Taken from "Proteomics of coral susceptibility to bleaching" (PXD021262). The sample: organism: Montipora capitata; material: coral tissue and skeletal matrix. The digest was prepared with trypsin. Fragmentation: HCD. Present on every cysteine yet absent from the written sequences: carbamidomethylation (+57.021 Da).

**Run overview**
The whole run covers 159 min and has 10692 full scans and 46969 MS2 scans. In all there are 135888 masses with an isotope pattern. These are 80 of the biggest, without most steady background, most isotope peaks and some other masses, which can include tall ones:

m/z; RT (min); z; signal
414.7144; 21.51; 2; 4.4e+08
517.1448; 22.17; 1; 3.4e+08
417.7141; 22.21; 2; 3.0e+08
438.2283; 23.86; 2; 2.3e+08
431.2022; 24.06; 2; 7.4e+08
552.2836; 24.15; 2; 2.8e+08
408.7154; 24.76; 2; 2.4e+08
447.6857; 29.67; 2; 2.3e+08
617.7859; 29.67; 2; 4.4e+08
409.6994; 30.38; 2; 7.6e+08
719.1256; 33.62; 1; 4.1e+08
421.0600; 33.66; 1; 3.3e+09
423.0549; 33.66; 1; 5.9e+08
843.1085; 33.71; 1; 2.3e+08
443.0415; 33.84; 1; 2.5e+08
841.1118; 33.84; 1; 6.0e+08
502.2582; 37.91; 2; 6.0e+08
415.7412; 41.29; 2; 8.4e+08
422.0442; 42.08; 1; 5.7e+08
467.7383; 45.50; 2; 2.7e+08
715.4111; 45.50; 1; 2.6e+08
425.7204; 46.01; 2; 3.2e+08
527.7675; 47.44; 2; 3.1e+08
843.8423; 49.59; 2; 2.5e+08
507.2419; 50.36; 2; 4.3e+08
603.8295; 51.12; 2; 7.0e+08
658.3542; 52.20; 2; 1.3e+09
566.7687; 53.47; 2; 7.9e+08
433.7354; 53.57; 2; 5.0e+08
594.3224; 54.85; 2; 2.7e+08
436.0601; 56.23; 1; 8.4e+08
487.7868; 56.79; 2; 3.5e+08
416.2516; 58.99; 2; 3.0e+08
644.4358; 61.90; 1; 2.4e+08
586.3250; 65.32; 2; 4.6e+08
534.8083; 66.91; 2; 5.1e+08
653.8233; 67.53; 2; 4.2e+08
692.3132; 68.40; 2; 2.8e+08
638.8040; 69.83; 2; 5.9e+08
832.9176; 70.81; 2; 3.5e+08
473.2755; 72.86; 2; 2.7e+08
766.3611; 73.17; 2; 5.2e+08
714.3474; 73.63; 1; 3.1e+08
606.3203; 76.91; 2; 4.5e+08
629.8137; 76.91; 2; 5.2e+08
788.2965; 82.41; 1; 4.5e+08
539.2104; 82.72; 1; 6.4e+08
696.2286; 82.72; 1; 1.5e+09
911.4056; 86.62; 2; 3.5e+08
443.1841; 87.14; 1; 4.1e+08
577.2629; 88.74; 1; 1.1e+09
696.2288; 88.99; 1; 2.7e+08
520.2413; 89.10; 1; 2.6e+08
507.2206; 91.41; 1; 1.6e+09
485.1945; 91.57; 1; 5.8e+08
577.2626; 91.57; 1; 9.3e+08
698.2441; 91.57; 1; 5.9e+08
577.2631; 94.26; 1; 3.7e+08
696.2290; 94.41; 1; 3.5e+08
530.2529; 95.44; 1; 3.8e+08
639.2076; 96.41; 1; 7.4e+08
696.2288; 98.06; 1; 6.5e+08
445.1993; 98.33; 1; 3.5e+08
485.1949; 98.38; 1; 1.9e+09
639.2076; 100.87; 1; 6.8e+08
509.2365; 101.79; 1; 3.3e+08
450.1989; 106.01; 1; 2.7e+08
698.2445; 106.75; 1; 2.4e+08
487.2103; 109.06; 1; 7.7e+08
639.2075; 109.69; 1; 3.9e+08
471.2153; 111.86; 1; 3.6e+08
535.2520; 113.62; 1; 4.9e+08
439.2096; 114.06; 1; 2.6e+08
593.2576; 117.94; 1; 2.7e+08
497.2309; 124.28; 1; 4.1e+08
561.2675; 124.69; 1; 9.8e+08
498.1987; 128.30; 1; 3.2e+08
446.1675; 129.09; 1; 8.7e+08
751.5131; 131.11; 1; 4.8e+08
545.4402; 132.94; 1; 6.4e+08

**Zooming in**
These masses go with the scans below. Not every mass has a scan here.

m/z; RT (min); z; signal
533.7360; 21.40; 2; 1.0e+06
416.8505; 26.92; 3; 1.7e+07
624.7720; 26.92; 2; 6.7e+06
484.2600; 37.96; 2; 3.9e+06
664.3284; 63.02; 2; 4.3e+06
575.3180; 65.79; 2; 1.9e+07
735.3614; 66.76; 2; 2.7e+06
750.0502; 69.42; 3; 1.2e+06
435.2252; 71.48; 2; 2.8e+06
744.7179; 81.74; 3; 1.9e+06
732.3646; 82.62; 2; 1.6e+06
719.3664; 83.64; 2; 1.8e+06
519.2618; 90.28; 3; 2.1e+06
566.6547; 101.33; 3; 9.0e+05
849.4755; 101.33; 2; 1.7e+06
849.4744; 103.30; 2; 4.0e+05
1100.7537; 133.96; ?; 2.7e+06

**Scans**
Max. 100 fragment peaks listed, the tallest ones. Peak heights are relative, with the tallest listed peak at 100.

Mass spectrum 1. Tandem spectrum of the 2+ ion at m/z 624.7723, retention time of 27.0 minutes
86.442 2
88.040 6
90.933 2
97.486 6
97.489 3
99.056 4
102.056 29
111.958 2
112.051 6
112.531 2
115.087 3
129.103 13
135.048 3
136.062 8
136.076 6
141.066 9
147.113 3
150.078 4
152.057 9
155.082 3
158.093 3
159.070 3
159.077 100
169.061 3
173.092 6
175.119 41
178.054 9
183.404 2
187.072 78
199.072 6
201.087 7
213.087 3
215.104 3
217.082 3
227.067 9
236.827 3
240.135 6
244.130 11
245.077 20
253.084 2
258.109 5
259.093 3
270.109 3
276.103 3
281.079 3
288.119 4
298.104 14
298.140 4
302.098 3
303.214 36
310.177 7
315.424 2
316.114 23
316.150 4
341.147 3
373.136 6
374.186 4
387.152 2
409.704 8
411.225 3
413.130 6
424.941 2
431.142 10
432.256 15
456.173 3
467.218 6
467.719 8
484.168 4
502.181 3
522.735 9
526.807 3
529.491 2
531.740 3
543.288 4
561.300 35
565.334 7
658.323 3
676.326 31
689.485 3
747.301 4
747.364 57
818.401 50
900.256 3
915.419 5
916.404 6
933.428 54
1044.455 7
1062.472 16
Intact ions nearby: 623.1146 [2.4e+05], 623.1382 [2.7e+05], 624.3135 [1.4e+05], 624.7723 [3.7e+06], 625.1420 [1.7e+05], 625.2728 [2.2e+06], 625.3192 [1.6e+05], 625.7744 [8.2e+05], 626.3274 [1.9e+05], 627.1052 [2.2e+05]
Interpretation: DAEDAADEEKR - very high, 99%
Peaks accounted for: 175.119 y1, 303.214 y2, 432.256 y3, 561.300 y4, 676.326 y5, 747.364 y6, 374.186 y6 2+, 818.401 y7, 409.704 y7 2+, 933.428 y8, 467.218 y8 2+, 1062.472 y9, 531.740 y9 2+, 187.072 b2, 316.114 b3, 431.142 b4, 502.181 b5, 158.093 y1-NH3, 543.288 y4-H2O, 658.323 y5-H2O, 915.419 y8-H2O, 916.404 y8-NH3, 1044.455 y9-H2O, 522.735 y9-H2O 2+, 169.061 b2-H2O, 298.104 b3-H2O, 413.130 b4-H2O, 484.168 b5-H2O, 88.040 a1, 159.077 a2, 288.119 a3, 173.092 internal-AE-CO, 201.087 internal-AE, 217.082 internal-ED-CO, 227.067 internal-ED-H2O, 245.077 internal-ED, 258.109 internal-DAA, 259.093 internal-EE, 373.136 internal-DAAD, 387.152 internal-AEDA, 102.056 E immonium

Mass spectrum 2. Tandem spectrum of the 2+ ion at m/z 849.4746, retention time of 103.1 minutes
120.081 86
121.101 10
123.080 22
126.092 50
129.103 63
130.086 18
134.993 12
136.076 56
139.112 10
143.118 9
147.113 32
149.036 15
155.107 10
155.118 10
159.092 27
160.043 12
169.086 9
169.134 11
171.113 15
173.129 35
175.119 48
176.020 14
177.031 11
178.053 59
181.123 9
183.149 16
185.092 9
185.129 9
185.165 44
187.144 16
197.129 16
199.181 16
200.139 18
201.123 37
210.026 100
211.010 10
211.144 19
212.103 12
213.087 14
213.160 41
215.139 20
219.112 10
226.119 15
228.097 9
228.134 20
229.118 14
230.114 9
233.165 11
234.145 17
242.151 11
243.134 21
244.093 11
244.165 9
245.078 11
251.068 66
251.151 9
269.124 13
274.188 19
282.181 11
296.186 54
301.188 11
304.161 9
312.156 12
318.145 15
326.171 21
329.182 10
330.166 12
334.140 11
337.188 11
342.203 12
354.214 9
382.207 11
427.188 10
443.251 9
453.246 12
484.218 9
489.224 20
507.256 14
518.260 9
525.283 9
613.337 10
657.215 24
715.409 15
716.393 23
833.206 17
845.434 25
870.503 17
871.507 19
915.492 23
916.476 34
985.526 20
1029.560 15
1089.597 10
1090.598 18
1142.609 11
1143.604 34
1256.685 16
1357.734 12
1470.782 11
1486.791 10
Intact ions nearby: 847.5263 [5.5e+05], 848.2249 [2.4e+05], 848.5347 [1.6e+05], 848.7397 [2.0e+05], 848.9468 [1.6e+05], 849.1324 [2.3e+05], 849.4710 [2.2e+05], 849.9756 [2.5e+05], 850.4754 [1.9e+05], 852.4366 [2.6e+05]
Interpretation: VLETINLAEGLIEQR - high, 90%
Peaks accounted for: 175.119 y1, 715.409 y6, 915.492 y8, 1142.609 y10, 213.160 b2, 342.203 b3, 443.251 b4, 185.165 a2

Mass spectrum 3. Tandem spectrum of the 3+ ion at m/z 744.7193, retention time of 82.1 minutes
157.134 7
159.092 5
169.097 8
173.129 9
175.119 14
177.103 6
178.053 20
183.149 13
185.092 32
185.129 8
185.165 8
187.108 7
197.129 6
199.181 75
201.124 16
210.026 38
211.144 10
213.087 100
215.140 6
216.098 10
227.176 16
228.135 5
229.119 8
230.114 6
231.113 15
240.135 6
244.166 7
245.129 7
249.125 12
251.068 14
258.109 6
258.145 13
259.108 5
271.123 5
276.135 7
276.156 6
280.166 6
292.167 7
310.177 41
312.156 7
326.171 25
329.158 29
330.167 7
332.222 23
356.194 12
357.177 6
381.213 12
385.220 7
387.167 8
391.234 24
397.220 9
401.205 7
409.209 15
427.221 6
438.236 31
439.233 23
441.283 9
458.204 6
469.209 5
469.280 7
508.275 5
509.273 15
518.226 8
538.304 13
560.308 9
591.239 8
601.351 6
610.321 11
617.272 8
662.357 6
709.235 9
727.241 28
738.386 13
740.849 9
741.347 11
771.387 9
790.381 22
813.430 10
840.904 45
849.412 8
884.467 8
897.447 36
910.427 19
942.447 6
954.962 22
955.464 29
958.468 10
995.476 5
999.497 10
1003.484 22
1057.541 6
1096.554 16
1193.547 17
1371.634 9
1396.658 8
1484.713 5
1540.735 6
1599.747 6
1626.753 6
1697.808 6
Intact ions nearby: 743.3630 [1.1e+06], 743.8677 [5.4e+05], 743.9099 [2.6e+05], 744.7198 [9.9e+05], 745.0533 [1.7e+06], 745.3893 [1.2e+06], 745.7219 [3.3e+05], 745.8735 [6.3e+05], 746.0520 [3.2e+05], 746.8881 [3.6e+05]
Interpretation: LIPDLTVMRPADGNETAGAYK - very high, 99%
Peaks accounted for: 310.177 y2, 381.213 y3, 438.236 y4, 509.273 y5, 610.321 y6, 910.427 y9, 1193.547 y12, 740.849 y14 2+, 790.381 y15 2+, 840.904 y16 2+, 897.447 y17 2+, 954.962 y18 2+, 1003.484 y19 2+, 227.176 b2, 292.167 y2-H2O, 738.386 b14-H2O 2+, 199.181 a2, 230.114 internal-TAG, 312.156 internal-DLT-H2O, 326.171 internal-IPD, 330.167 internal-DLT, 427.221 internal-PDLT, 741.347 y14 2+ M+1, 955.464 y18 2+ M+1

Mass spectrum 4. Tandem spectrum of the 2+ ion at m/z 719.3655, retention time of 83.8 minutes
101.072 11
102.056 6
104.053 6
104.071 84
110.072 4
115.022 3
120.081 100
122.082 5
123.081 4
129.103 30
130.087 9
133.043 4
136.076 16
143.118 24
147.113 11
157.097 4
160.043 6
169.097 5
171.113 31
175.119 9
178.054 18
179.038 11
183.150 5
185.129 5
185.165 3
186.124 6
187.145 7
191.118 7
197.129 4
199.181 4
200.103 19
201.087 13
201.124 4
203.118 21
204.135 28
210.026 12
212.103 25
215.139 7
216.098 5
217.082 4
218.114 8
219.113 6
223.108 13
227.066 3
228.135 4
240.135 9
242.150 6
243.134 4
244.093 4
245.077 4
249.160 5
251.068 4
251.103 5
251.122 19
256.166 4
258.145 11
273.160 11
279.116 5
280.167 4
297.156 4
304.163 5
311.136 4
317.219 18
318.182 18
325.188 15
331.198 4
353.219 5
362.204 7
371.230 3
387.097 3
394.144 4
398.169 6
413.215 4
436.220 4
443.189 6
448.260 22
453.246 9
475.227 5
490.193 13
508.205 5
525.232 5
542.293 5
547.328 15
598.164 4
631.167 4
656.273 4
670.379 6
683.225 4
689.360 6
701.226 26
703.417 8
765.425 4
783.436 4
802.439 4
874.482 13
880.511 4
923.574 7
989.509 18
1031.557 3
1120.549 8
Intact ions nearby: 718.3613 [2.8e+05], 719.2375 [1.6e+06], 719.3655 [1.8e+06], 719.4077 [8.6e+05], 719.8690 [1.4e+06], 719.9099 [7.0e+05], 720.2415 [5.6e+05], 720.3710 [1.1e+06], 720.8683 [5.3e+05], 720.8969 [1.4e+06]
Interpretation: VAFMDGNGVVMLGK - very high, 99%
Peaks accounted for: 147.113 y1, 204.135 y2, 317.219 y3, 448.260 y4, 547.328 y5, 703.417 y7, 874.482 y9, 989.509 y10, 1120.549 y11, 171.113 b2, 318.182 b3, 129.103 y1-H2O, 130.087 y1-NH3, 186.124 y2-H2O, 143.118 a2, 256.166 internal-GVV, 394.144 internal-FMD, 104.053 M immonium, 120.081 F immonium

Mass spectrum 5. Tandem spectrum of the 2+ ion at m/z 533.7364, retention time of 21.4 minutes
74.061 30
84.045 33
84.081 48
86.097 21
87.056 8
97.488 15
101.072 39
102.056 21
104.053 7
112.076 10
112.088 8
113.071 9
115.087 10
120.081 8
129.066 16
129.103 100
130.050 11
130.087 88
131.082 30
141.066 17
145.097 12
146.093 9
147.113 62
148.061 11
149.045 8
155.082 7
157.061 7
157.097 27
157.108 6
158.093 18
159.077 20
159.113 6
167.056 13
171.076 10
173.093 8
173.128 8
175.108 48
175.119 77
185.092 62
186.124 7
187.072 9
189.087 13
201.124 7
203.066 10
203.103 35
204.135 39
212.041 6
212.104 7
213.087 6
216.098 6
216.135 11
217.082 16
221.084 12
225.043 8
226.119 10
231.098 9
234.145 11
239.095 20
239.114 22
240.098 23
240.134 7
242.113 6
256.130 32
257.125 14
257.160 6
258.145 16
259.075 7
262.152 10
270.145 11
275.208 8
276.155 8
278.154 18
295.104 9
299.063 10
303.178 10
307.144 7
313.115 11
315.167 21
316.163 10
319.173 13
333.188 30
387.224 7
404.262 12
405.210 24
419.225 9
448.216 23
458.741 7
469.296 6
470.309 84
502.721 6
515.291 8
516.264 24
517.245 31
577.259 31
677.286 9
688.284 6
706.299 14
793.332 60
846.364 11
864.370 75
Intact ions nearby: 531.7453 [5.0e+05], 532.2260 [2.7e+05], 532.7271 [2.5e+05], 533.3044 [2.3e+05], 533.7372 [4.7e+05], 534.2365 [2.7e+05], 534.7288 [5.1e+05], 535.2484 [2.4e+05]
Interpretation: TTASEEDASR - very high, 99%
Peaks accounted for: 175.119 y1, 262.152 y2, 333.188 y3, 448.216 y4, 577.259 y5, 706.299 y6, 793.332 y7, 864.370 y8, 203.103 b2, 157.108 y1-H2O, 158.093 y1-NH3, 316.163 y3-NH3, 688.284 y6-H2O, 846.364 y8-H2O, 185.092 b2-H2O, 256.130 b3-H2O, 74.061 a1, 175.108 a2, 84.045 E-H2O immonium, 102.056 E immonium, 112.088 R-NH3 immonium

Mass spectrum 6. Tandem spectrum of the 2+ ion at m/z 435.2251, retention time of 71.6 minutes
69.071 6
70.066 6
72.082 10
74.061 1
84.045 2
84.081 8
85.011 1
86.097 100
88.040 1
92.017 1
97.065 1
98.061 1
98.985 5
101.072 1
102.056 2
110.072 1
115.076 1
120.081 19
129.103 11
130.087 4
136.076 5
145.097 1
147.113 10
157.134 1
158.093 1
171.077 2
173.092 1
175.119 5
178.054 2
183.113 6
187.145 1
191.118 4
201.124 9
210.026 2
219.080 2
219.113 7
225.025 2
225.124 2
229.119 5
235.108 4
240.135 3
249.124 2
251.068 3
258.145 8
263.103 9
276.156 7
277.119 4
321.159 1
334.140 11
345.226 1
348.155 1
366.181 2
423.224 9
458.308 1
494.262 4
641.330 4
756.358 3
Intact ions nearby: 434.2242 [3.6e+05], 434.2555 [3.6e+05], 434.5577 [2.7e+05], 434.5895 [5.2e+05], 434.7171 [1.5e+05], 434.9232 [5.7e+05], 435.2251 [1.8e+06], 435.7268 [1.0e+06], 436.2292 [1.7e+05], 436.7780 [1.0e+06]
Interpretation: IDFAFEK - high, 95%
Peaks accounted for: 147.113 y1, 276.156 y2, 423.224 y3, 494.262 y4, 641.330 y5, 756.358 y6, 229.119 b2, 129.103 y1-H2O, 130.087 y1-NH3, 258.145 y2-H2O, 201.124 a2, 191.118 internal-FA-CO, 219.113 internal-FA, 235.108 internal-DF-CO, 249.124 internal-FE-CO, 263.103 internal-DF, 277.119 internal-FE, 334.140 internal-DFA, 348.155 internal-AFE, 366.181 internal-FAF, 84.045 E-H2O immonium, 84.081 K-NH3 immonium, 86.097 L/I immonium, 88.040 D immonium, 102.056 E immonium, 120.081 F immonium

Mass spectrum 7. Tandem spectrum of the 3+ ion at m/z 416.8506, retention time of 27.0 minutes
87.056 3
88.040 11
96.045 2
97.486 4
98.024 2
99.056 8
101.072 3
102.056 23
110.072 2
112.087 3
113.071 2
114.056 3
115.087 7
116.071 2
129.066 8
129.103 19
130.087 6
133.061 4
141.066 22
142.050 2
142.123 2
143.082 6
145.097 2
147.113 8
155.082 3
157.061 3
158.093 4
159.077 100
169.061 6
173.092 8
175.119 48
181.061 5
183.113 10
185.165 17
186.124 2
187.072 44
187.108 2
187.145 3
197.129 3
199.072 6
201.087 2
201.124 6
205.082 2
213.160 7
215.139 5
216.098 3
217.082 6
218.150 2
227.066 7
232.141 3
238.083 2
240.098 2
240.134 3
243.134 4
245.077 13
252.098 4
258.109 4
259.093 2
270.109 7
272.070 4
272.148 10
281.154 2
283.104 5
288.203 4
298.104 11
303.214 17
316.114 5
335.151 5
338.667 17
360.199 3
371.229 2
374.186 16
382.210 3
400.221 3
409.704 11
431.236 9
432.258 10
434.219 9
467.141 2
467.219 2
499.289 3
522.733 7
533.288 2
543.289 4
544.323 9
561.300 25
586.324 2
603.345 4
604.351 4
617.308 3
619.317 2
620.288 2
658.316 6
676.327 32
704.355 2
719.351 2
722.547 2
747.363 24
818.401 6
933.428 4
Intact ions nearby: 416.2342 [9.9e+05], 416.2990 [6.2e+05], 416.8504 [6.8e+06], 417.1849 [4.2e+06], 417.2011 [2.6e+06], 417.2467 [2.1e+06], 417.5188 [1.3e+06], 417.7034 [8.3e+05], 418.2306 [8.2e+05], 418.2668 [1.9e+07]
The same neutral mass as scan 1, at another charge and at about the same time. Shared peaks include that scan's y4, y5, y6, y6 2+, y7, y7 2+, y8 and y8 2+.
Interpretation: DAEDAADEEKR - very high, 99%
Peaks accounted for: 175.119 y1, 303.214 y2, 432.258 y3, 561.300 y4, 281.154 y4 2+, 676.327 y5, 338.667 y5 2+, 747.363 y6, 374.186 y6 2+, 818.401 y7, 409.704 y7 2+, 933.428 y8, 467.219 y8 2+, 187.072 b2, 316.114 b3, 158.093 y1-NH3, 543.289 y4-H2O, 272.148 y4-H2O 2+, 658.316 y5-H2O, 522.733 y9-H2O 2+, 169.061 b2-H2O, 298.104 b3-H2O, 88.040 a1, 159.077 a2, 115.087 internal-AA-CO, 143.082 internal-AA, 173.092 internal-AE-CO, 201.087 internal-AE, 217.082 internal-ED-CO, 227.066 internal-ED-H2O, 245.077 internal-ED, 258.109 internal-DAA, 259.093 internal-EE, 102.056 E immonium, 112.087 R-NH3 immonium

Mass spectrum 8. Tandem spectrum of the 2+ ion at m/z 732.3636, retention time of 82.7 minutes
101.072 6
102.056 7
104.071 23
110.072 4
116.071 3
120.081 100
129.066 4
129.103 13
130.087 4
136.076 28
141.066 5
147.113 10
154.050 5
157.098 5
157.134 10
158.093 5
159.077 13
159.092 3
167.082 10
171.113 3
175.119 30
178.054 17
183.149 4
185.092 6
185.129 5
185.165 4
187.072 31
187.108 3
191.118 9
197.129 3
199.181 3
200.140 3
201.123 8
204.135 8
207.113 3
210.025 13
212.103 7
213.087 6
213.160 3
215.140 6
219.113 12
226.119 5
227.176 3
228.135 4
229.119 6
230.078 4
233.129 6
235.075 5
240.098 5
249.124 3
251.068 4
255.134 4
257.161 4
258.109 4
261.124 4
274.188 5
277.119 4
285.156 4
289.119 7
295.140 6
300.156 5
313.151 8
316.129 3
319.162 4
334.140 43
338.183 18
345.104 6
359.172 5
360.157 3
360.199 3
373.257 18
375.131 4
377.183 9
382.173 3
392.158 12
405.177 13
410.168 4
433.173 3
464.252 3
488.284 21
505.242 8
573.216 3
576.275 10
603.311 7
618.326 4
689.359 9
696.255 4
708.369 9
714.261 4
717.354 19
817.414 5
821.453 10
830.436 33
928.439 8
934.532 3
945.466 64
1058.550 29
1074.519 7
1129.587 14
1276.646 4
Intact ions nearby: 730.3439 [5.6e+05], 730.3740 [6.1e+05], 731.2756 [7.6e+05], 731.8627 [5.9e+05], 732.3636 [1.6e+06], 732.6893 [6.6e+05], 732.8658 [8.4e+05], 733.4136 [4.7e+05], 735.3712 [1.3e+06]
Interpretation: GEFAIDLNDDVVR picked at isotope +1 - very high, 99%
Peaks accounted for: 175.119 y1, 274.188 y2, 373.257 y3, 488.284 y4, 603.311 y5, 717.354 y6, 830.436 y7, 945.466 y8, 1058.550 y9, 1129.587 y10, 1276.646 y11, 187.072 b2, 334.140 b3, 405.177 b4, 158.093 y1-NH3, 257.161 y2-NH3, 928.439 y8-NH3, 316.129 b3-H2O, 159.077 a2, 377.183 a4, 157.134 internal-AI-CO, 185.129 internal-AI, 191.118 internal-FA-CO, 200.140 internal-LN-CO, 201.123 internal-ID-CO, 219.113 internal-FA, 228.135 internal-LN, 229.119 internal-ID, 230.078 internal-ND, 249.124 internal-EF-CO, 277.119 internal-EF, 300.156 internal-AID, 345.104 internal-NDD, 102.056 E immonium, 120.081 F immonium

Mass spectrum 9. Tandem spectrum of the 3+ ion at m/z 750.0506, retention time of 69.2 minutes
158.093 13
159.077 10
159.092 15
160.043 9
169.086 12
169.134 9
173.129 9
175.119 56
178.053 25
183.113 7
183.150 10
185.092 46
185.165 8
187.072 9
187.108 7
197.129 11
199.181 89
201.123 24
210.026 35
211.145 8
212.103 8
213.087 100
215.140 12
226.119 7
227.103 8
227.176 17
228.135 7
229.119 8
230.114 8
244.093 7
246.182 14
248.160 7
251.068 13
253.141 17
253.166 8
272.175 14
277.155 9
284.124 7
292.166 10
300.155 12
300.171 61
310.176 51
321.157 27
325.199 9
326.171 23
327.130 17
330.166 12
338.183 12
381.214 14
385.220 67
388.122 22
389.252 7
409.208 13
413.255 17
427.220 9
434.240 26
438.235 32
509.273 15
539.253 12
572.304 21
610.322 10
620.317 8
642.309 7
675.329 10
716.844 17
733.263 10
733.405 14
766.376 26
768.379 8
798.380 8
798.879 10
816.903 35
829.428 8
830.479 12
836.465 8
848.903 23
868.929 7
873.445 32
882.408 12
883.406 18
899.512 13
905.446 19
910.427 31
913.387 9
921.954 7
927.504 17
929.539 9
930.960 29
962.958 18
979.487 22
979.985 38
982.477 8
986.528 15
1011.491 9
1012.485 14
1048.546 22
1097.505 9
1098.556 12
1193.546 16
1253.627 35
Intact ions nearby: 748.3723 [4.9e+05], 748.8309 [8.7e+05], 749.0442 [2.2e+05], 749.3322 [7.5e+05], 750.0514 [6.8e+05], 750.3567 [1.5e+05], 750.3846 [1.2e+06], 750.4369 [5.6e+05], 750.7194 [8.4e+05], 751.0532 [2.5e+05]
Relative to scan 3, the neutral mass is about 15.99 Da heavier. Shared peaks include scan 3's b2, y2, y3, y4, y5, y6, y9 and y12. Shifted by that mass, divided by the ion's charge: that scan's y15 2+ to 798.380, y16 2+ to 848.903, y17 2+ to 905.446, y18 2+ to 962.958, y19 2+ to 1011.491.
Interpretation: LIPDLTVM[+15.9949]RPADGNETAGAYK - very high, 99%
Peaks accounted for: 310.176 y2, 381.214 y3, 438.235 y4, 509.273 y5, 610.322 y6, 910.427 y9, 1193.546 y12, 675.329 y13 2+, 798.380 y15 2+, 848.903 y16 2+, 905.446 y17 2+, 962.958 y18 2+, 642.309 y18 3+, 1011.491 y19 2+, 227.176 b2, 292.166 y2-H2O, 766.376 y15-CH4SO 2+, 816.903 y16-CH4SO 2+, 873.445 y17-CH4SO 2+, 930.960 y18-CH4SO 2+, 979.487 y19-CH4SO 2+, 199.181 a2, 212.103 internal-TAG-H2O, 230.114 internal-TAG, 244.093 internal-ADG, 284.124 internal-PAD, 325.199 internal-RPA, 326.171 internal-IPD, 330.166 internal-DLT, 427.220 internal-PDLT, 798.879 y15 2+ M+1, 979.985 y19-CH4SO 2+ M+1

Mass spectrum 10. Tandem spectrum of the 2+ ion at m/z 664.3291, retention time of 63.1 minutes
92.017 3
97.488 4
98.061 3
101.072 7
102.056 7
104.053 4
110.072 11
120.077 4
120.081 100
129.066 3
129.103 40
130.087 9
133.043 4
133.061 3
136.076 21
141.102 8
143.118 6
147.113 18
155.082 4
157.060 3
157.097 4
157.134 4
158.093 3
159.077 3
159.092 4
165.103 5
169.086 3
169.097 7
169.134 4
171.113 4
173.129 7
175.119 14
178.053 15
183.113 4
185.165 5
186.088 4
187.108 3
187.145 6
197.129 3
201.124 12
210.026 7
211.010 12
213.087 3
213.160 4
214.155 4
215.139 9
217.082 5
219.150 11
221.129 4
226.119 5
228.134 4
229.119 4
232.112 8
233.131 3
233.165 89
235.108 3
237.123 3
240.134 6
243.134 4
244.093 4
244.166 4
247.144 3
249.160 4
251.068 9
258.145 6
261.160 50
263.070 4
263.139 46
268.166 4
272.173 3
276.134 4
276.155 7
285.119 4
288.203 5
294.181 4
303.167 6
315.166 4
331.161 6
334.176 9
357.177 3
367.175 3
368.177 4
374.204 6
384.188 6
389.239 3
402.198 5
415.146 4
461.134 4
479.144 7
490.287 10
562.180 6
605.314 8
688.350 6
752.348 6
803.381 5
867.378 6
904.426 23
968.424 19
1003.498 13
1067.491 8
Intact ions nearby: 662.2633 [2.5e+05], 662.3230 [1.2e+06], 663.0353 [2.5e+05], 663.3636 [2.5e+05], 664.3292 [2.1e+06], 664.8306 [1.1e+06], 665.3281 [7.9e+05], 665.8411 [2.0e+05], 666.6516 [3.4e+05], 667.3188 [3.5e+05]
Interpretation: LFVTDM[+15.9949]DTIEK - very high, 99%
Peaks accounted for: 147.113 y1, 276.155 y2, 389.239 y3, 490.287 y4, 605.314 y5, 752.348 y6, 867.378 y7, 968.424 y8, 1067.491 y9, 261.160 b2, 129.103 y1-H2O, 130.087 y1-NH3, 258.145 y2-H2O, 688.350 y6-CH4SO, 803.381 y7-CH4SO, 904.426 y8-CH4SO, 1003.498 y9-CH4SO, 233.165 a2, 479.144 internal-TDM[+15.9949]D, 102.056 E immonium, 104.053 M immonium, 120.081 F immonium

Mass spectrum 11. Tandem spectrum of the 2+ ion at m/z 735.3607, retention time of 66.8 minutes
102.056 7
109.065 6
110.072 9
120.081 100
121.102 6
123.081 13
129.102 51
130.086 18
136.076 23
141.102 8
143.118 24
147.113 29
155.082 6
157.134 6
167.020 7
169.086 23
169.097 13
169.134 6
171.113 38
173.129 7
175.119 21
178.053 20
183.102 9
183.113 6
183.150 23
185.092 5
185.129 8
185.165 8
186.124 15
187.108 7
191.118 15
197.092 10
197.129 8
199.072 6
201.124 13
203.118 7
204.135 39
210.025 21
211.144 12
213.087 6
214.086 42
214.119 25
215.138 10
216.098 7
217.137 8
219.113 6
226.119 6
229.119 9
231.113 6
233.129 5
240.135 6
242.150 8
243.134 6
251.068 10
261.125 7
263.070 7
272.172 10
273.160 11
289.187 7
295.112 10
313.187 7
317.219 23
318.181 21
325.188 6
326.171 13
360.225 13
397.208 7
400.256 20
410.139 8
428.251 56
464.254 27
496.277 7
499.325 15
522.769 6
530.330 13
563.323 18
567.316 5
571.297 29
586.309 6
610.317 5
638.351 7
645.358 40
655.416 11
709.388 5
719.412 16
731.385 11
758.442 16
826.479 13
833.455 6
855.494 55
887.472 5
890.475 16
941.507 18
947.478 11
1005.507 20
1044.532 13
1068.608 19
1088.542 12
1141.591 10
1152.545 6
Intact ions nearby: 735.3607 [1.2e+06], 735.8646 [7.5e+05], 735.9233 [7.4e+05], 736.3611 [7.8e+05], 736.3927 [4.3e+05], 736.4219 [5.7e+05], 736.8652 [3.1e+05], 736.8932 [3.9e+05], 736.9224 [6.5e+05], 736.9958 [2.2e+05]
Relative to scan 4, this peptide measures about 31.99 Da heavier. Recurring here: that scan's b2, b3, y1, y2 and y3. Moved by the same mass: scan 4's y11 to 1152.545.
Interpretation: VAFM[+15.9949]DGNGVVM[+15.9949]LGK - very high, 99%
Peaks accounted for: 147.113 y1, 204.135 y2, 317.219 y3, 464.254 y4, 563.323 y5, 719.412 y7, 833.455 y8, 890.475 y9, 1005.507 y10, 1152.545 y11, 171.113 b2, 318.181 b3, 129.102 y1-H2O, 130.086 y1-NH3, 186.124 y2-H2O, 187.108 y2-NH3, 400.256 y4-CH4SO, 499.325 y5-CH4SO, 655.416 y7-CH4SO, 826.479 y9-CH4SO, 941.507 y10-CH4SO, 1088.542 y11-CH4SO, 143.118 a2, 410.139 internal-FM[+15.9949]D, 120.081 F immonium

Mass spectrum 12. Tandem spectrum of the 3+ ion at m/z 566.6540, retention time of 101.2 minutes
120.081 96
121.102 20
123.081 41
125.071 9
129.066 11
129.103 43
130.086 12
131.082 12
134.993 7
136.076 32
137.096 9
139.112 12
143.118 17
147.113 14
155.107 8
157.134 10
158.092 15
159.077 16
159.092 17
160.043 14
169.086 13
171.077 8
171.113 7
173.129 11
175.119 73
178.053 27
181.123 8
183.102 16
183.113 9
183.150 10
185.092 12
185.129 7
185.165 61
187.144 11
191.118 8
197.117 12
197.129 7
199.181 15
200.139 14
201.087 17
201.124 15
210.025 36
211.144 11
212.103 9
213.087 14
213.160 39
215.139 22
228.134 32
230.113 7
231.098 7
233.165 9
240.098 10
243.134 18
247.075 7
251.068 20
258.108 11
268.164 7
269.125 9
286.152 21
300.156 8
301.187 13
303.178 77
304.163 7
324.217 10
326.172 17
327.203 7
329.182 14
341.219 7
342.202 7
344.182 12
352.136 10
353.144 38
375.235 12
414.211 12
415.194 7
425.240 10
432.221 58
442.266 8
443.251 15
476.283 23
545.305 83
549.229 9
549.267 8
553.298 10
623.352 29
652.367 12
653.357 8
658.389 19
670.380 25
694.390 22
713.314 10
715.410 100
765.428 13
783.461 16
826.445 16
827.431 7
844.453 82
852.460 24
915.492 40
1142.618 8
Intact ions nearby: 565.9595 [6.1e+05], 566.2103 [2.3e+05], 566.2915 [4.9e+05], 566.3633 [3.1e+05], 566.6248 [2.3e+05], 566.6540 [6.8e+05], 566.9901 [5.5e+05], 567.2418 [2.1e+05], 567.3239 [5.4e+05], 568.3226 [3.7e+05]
The same neutral mass as scan 2, in a different charge state, but 2 min earlier. Shared peaks include scan 2's b2, b3, b4, y1, y6, y8 and y10.
Interpretation: VLETINLAEGLIEQR - very high, 99%
Peaks accounted for: 175.119 y1, 303.178 y2, 432.221 y3, 545.305 y4, 658.389 y5, 715.410 y6, 844.453 y7, 915.492 y8, 1142.618 y10, 213.160 b2, 342.202 b3, 443.251 b4, 670.380 b6, 783.461 b7, 158.092 y1-NH3, 286.152 y2-NH3, 414.211 y3-H2O, 415.194 y3-NH3, 826.445 y7-H2O, 827.431 y7-NH3, 425.240 b4-H2O, 652.367 b6-H2O, 653.357 b6-NH3, 185.165 a2, 143.118 internal-GL-CO, 157.134 internal-LA-CO, 171.113 internal-GL, 185.129 internal-LA, 187.144 internal-TI-CO, 197.129 internal-TI-H2O, 200.139 internal-IN-CO, 201.087 internal-AE, 213.087 internal-ET-H2O, 215.139 internal-TI, 228.134 internal-IN, 230.113 internal-EQ-CO, 231.098 internal-ET, 240.098 internal-EQ-H2O, 243.134 internal-LE, 258.108 internal-EQ, 300.156 internal-EGL, 326.172 internal-LET-H2O, 329.182 internal-TIN, 341.219 internal-INL, 344.182 internal-LET, 442.266 internal-TINL

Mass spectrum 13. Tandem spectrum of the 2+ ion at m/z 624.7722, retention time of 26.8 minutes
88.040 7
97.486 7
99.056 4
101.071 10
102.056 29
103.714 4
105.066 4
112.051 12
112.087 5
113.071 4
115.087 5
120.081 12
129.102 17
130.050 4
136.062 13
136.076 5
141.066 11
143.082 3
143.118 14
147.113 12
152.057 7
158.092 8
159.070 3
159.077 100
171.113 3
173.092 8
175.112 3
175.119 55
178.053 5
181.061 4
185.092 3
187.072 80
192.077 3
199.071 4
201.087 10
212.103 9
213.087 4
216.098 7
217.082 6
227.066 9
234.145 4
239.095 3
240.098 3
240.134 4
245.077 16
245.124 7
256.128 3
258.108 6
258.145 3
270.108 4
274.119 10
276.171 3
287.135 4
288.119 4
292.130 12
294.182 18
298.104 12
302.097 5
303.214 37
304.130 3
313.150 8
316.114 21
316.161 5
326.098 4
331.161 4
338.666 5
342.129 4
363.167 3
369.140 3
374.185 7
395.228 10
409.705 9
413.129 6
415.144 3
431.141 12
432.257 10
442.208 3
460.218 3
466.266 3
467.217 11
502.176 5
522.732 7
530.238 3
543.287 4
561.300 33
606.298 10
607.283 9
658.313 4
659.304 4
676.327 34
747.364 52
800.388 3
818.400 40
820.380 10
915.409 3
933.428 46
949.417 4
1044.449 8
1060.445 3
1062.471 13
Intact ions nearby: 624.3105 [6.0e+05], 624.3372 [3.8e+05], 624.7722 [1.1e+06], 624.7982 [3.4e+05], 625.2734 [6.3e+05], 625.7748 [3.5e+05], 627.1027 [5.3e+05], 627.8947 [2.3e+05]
The same neutral mass as scan 7, in a different charge state and at about the same time. Recurring here: scan 7's y5, y5 2+, y6, y6 2+, y7, y7 2+, y8 and y8 2+.
Interpretation: DAEDAADEEKR - very high, 99%
Peaks accounted for: 175.119 y1, 303.214 y2, 432.257 y3, 561.300 y4, 676.327 y5, 338.666 y5 2+, 747.364 y6, 374.185 y6 2+, 818.400 y7, 409.705 y7 2+, 933.428 y8, 467.217 y8 2+, 1062.471 y9, 187.072 b2, 316.114 b3, 431.141 b4, 502.176 b5, 158.092 y1-NH3, 543.287 y4-H2O, 658.313 y5-H2O, 659.304 y5-NH3, 800.388 y7-H2O, 915.409 y8-H2O, 522.732 y9-H2O 2+, 298.104 b3-H2O, 413.129 b4-H2O, 88.040 a1, 159.077 a2, 288.119 a3, 115.087 internal-AA-CO, 143.082 internal-AA, 173.092 internal-AE-CO, 201.087 internal-AE, 217.082 internal-ED-CO, 227.066 internal-ED-H2O, 240.134 internal-EK-H2O, 245.077 internal-ED, 258.108 internal-DAA, 258.145 internal-EK, 102.056 E immonium, 112.087 R-NH3 immonium

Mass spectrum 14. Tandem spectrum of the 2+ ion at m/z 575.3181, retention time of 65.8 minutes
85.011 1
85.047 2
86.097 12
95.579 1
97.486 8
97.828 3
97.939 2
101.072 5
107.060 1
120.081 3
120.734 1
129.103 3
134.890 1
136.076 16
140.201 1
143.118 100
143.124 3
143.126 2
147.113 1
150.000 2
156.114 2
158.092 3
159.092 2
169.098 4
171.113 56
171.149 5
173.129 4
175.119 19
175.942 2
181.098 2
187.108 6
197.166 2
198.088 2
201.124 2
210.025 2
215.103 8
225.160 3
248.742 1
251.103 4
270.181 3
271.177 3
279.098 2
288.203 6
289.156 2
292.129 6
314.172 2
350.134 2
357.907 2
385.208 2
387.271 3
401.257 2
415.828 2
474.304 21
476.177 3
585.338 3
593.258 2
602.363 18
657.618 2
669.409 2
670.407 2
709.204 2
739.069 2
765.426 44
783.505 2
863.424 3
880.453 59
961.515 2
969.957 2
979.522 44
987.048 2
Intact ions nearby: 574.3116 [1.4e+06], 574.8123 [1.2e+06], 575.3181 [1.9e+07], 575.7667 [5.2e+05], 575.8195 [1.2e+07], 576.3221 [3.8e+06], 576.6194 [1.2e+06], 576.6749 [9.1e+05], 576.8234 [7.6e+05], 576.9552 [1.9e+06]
Interpretation: AVVDYQSVIR - very high, 99%
Peaks accounted for: 175.119 y1, 288.203 y2, 387.271 y3, 474.304 y4, 602.363 y5, 765.426 y6, 880.453 y7, 979.522 y8, 171.113 b2, 270.181 b3, 385.208 b4, 158.092 y1-NH3, 271.177 y2-NH3, 585.338 y5-NH3, 863.424 y7-NH3, 961.515 y8-H2O, 143.118 a2, 169.098 internal-SV-H2O, 187.108 internal-SV, 215.103 internal-VD, 251.103 internal-DY-CO, 279.098 internal-DY, 292.129 internal-YQ, 314.172 internal-VVD, 86.097 L/I immonium, 101.072 Q immonium, 136.076 Y immonium

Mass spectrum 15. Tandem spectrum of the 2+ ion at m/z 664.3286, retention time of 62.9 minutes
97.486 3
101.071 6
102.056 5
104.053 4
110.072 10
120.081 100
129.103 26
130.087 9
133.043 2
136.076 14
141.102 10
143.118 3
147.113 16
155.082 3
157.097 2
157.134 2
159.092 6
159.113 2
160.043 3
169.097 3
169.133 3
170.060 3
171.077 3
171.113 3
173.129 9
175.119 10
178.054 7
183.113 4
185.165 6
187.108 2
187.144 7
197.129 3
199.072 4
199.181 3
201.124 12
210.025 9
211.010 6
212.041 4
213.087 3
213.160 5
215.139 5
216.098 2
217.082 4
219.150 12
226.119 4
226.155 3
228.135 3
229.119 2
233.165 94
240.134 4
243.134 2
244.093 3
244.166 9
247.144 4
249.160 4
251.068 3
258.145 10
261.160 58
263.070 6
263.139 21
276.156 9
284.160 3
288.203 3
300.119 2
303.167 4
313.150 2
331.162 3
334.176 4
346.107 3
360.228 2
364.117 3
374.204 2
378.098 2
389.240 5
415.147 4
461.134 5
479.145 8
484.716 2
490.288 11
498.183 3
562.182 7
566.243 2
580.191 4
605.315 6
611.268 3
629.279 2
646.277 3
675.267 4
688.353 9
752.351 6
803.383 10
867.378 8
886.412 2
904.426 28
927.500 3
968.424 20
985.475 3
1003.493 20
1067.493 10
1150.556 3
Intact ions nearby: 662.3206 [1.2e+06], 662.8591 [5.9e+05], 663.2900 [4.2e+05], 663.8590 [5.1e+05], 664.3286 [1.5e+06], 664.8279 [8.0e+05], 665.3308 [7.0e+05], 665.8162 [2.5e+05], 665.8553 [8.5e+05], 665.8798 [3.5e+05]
The same precursor as scan 10 and at about the same time. Shared peaks include that scan's y2, y3, y4, y5, y6, y7, y8 and y9.
Interpretation: LFVTDM[+15.9949]DTIEK - very high, 99%
Peaks accounted for: 147.113 y1, 276.156 y2, 389.240 y3, 490.288 y4, 605.315 y5, 752.351 y6, 867.378 y7, 968.424 y8, 484.716 y8 2+, 1067.493 y9, 261.160 b2, 360.228 b3, 129.103 y1-H2O, 130.087 y1-NH3, 258.145 y2-H2O, 688.353 y6-CH4SO, 803.383 y7-CH4SO, 904.426 y8-CH4SO, 1003.493 y9-CH4SO, 233.165 a2, 173.129 internal-VT-CO, 183.113 internal-VT-H2O, 187.144 internal-TI-CO, 197.129 internal-TI-H2O, 199.072 internal-TD-H2O, 201.124 internal-VT, 215.139 internal-TI, 217.082 internal-TD, 219.150 internal-FV-CO, 243.134 internal-IE, 247.144 internal-FV, 263.070 internal-DM[+15.9949], 346.107 internal-TDM[+15.9949]-H2O, 364.117 internal-TDM[+15.9949], 378.098 internal-DM[+15.9949]D, 479.145 internal-TDM[+15.9949]D, 102.056 E immonium, 104.053 M immonium, 120.081 F immonium

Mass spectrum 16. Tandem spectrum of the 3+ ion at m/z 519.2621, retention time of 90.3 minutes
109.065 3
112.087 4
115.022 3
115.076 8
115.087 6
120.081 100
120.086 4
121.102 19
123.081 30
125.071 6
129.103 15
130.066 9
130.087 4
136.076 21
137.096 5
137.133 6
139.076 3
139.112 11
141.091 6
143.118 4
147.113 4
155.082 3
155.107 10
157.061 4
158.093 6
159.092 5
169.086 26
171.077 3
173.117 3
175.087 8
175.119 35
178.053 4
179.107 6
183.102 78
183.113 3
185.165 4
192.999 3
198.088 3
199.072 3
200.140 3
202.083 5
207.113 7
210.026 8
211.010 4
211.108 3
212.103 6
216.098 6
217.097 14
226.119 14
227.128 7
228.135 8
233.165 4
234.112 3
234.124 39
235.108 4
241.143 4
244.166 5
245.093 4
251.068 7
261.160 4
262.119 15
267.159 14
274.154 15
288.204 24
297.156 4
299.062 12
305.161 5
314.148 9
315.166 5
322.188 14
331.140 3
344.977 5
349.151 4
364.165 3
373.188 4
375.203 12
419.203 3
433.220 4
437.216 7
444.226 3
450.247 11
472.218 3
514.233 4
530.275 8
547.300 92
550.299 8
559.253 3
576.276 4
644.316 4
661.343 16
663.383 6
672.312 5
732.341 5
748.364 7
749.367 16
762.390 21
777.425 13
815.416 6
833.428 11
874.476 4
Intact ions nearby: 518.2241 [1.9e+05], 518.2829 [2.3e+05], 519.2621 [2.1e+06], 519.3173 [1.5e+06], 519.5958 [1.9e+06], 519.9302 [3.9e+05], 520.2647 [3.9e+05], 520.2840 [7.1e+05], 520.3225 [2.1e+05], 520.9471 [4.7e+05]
Interpretation: unknown

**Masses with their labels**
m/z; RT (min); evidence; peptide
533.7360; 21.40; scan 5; TTASEEDASR
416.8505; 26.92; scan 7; DAEDAADEEKR
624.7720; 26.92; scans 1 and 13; DAEDAADEEKR
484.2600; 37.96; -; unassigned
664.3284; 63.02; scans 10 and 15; LFVTDM[+15.9949]DTIEK
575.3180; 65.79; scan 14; AVVDYQSVIR
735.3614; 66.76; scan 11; VAFM[+15.9949]DGNGVVM[+15.9949]LGK
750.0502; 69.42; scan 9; LIPDLTVM[+15.9949]RPADGNETAGAYK
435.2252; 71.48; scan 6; IDFAFEK
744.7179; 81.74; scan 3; LIPDLTVMRPADGNETAGAYK
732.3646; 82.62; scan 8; GEFAIDLNDDVVR picked at isotope +1
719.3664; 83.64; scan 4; VAFMDGNGVVMLGK
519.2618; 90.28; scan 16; unassigned
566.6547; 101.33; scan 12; VLETINLAEGLIEQR
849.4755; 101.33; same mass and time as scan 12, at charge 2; VLETINLAEGLIEQR
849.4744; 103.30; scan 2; VLETINLAEGLIEQR
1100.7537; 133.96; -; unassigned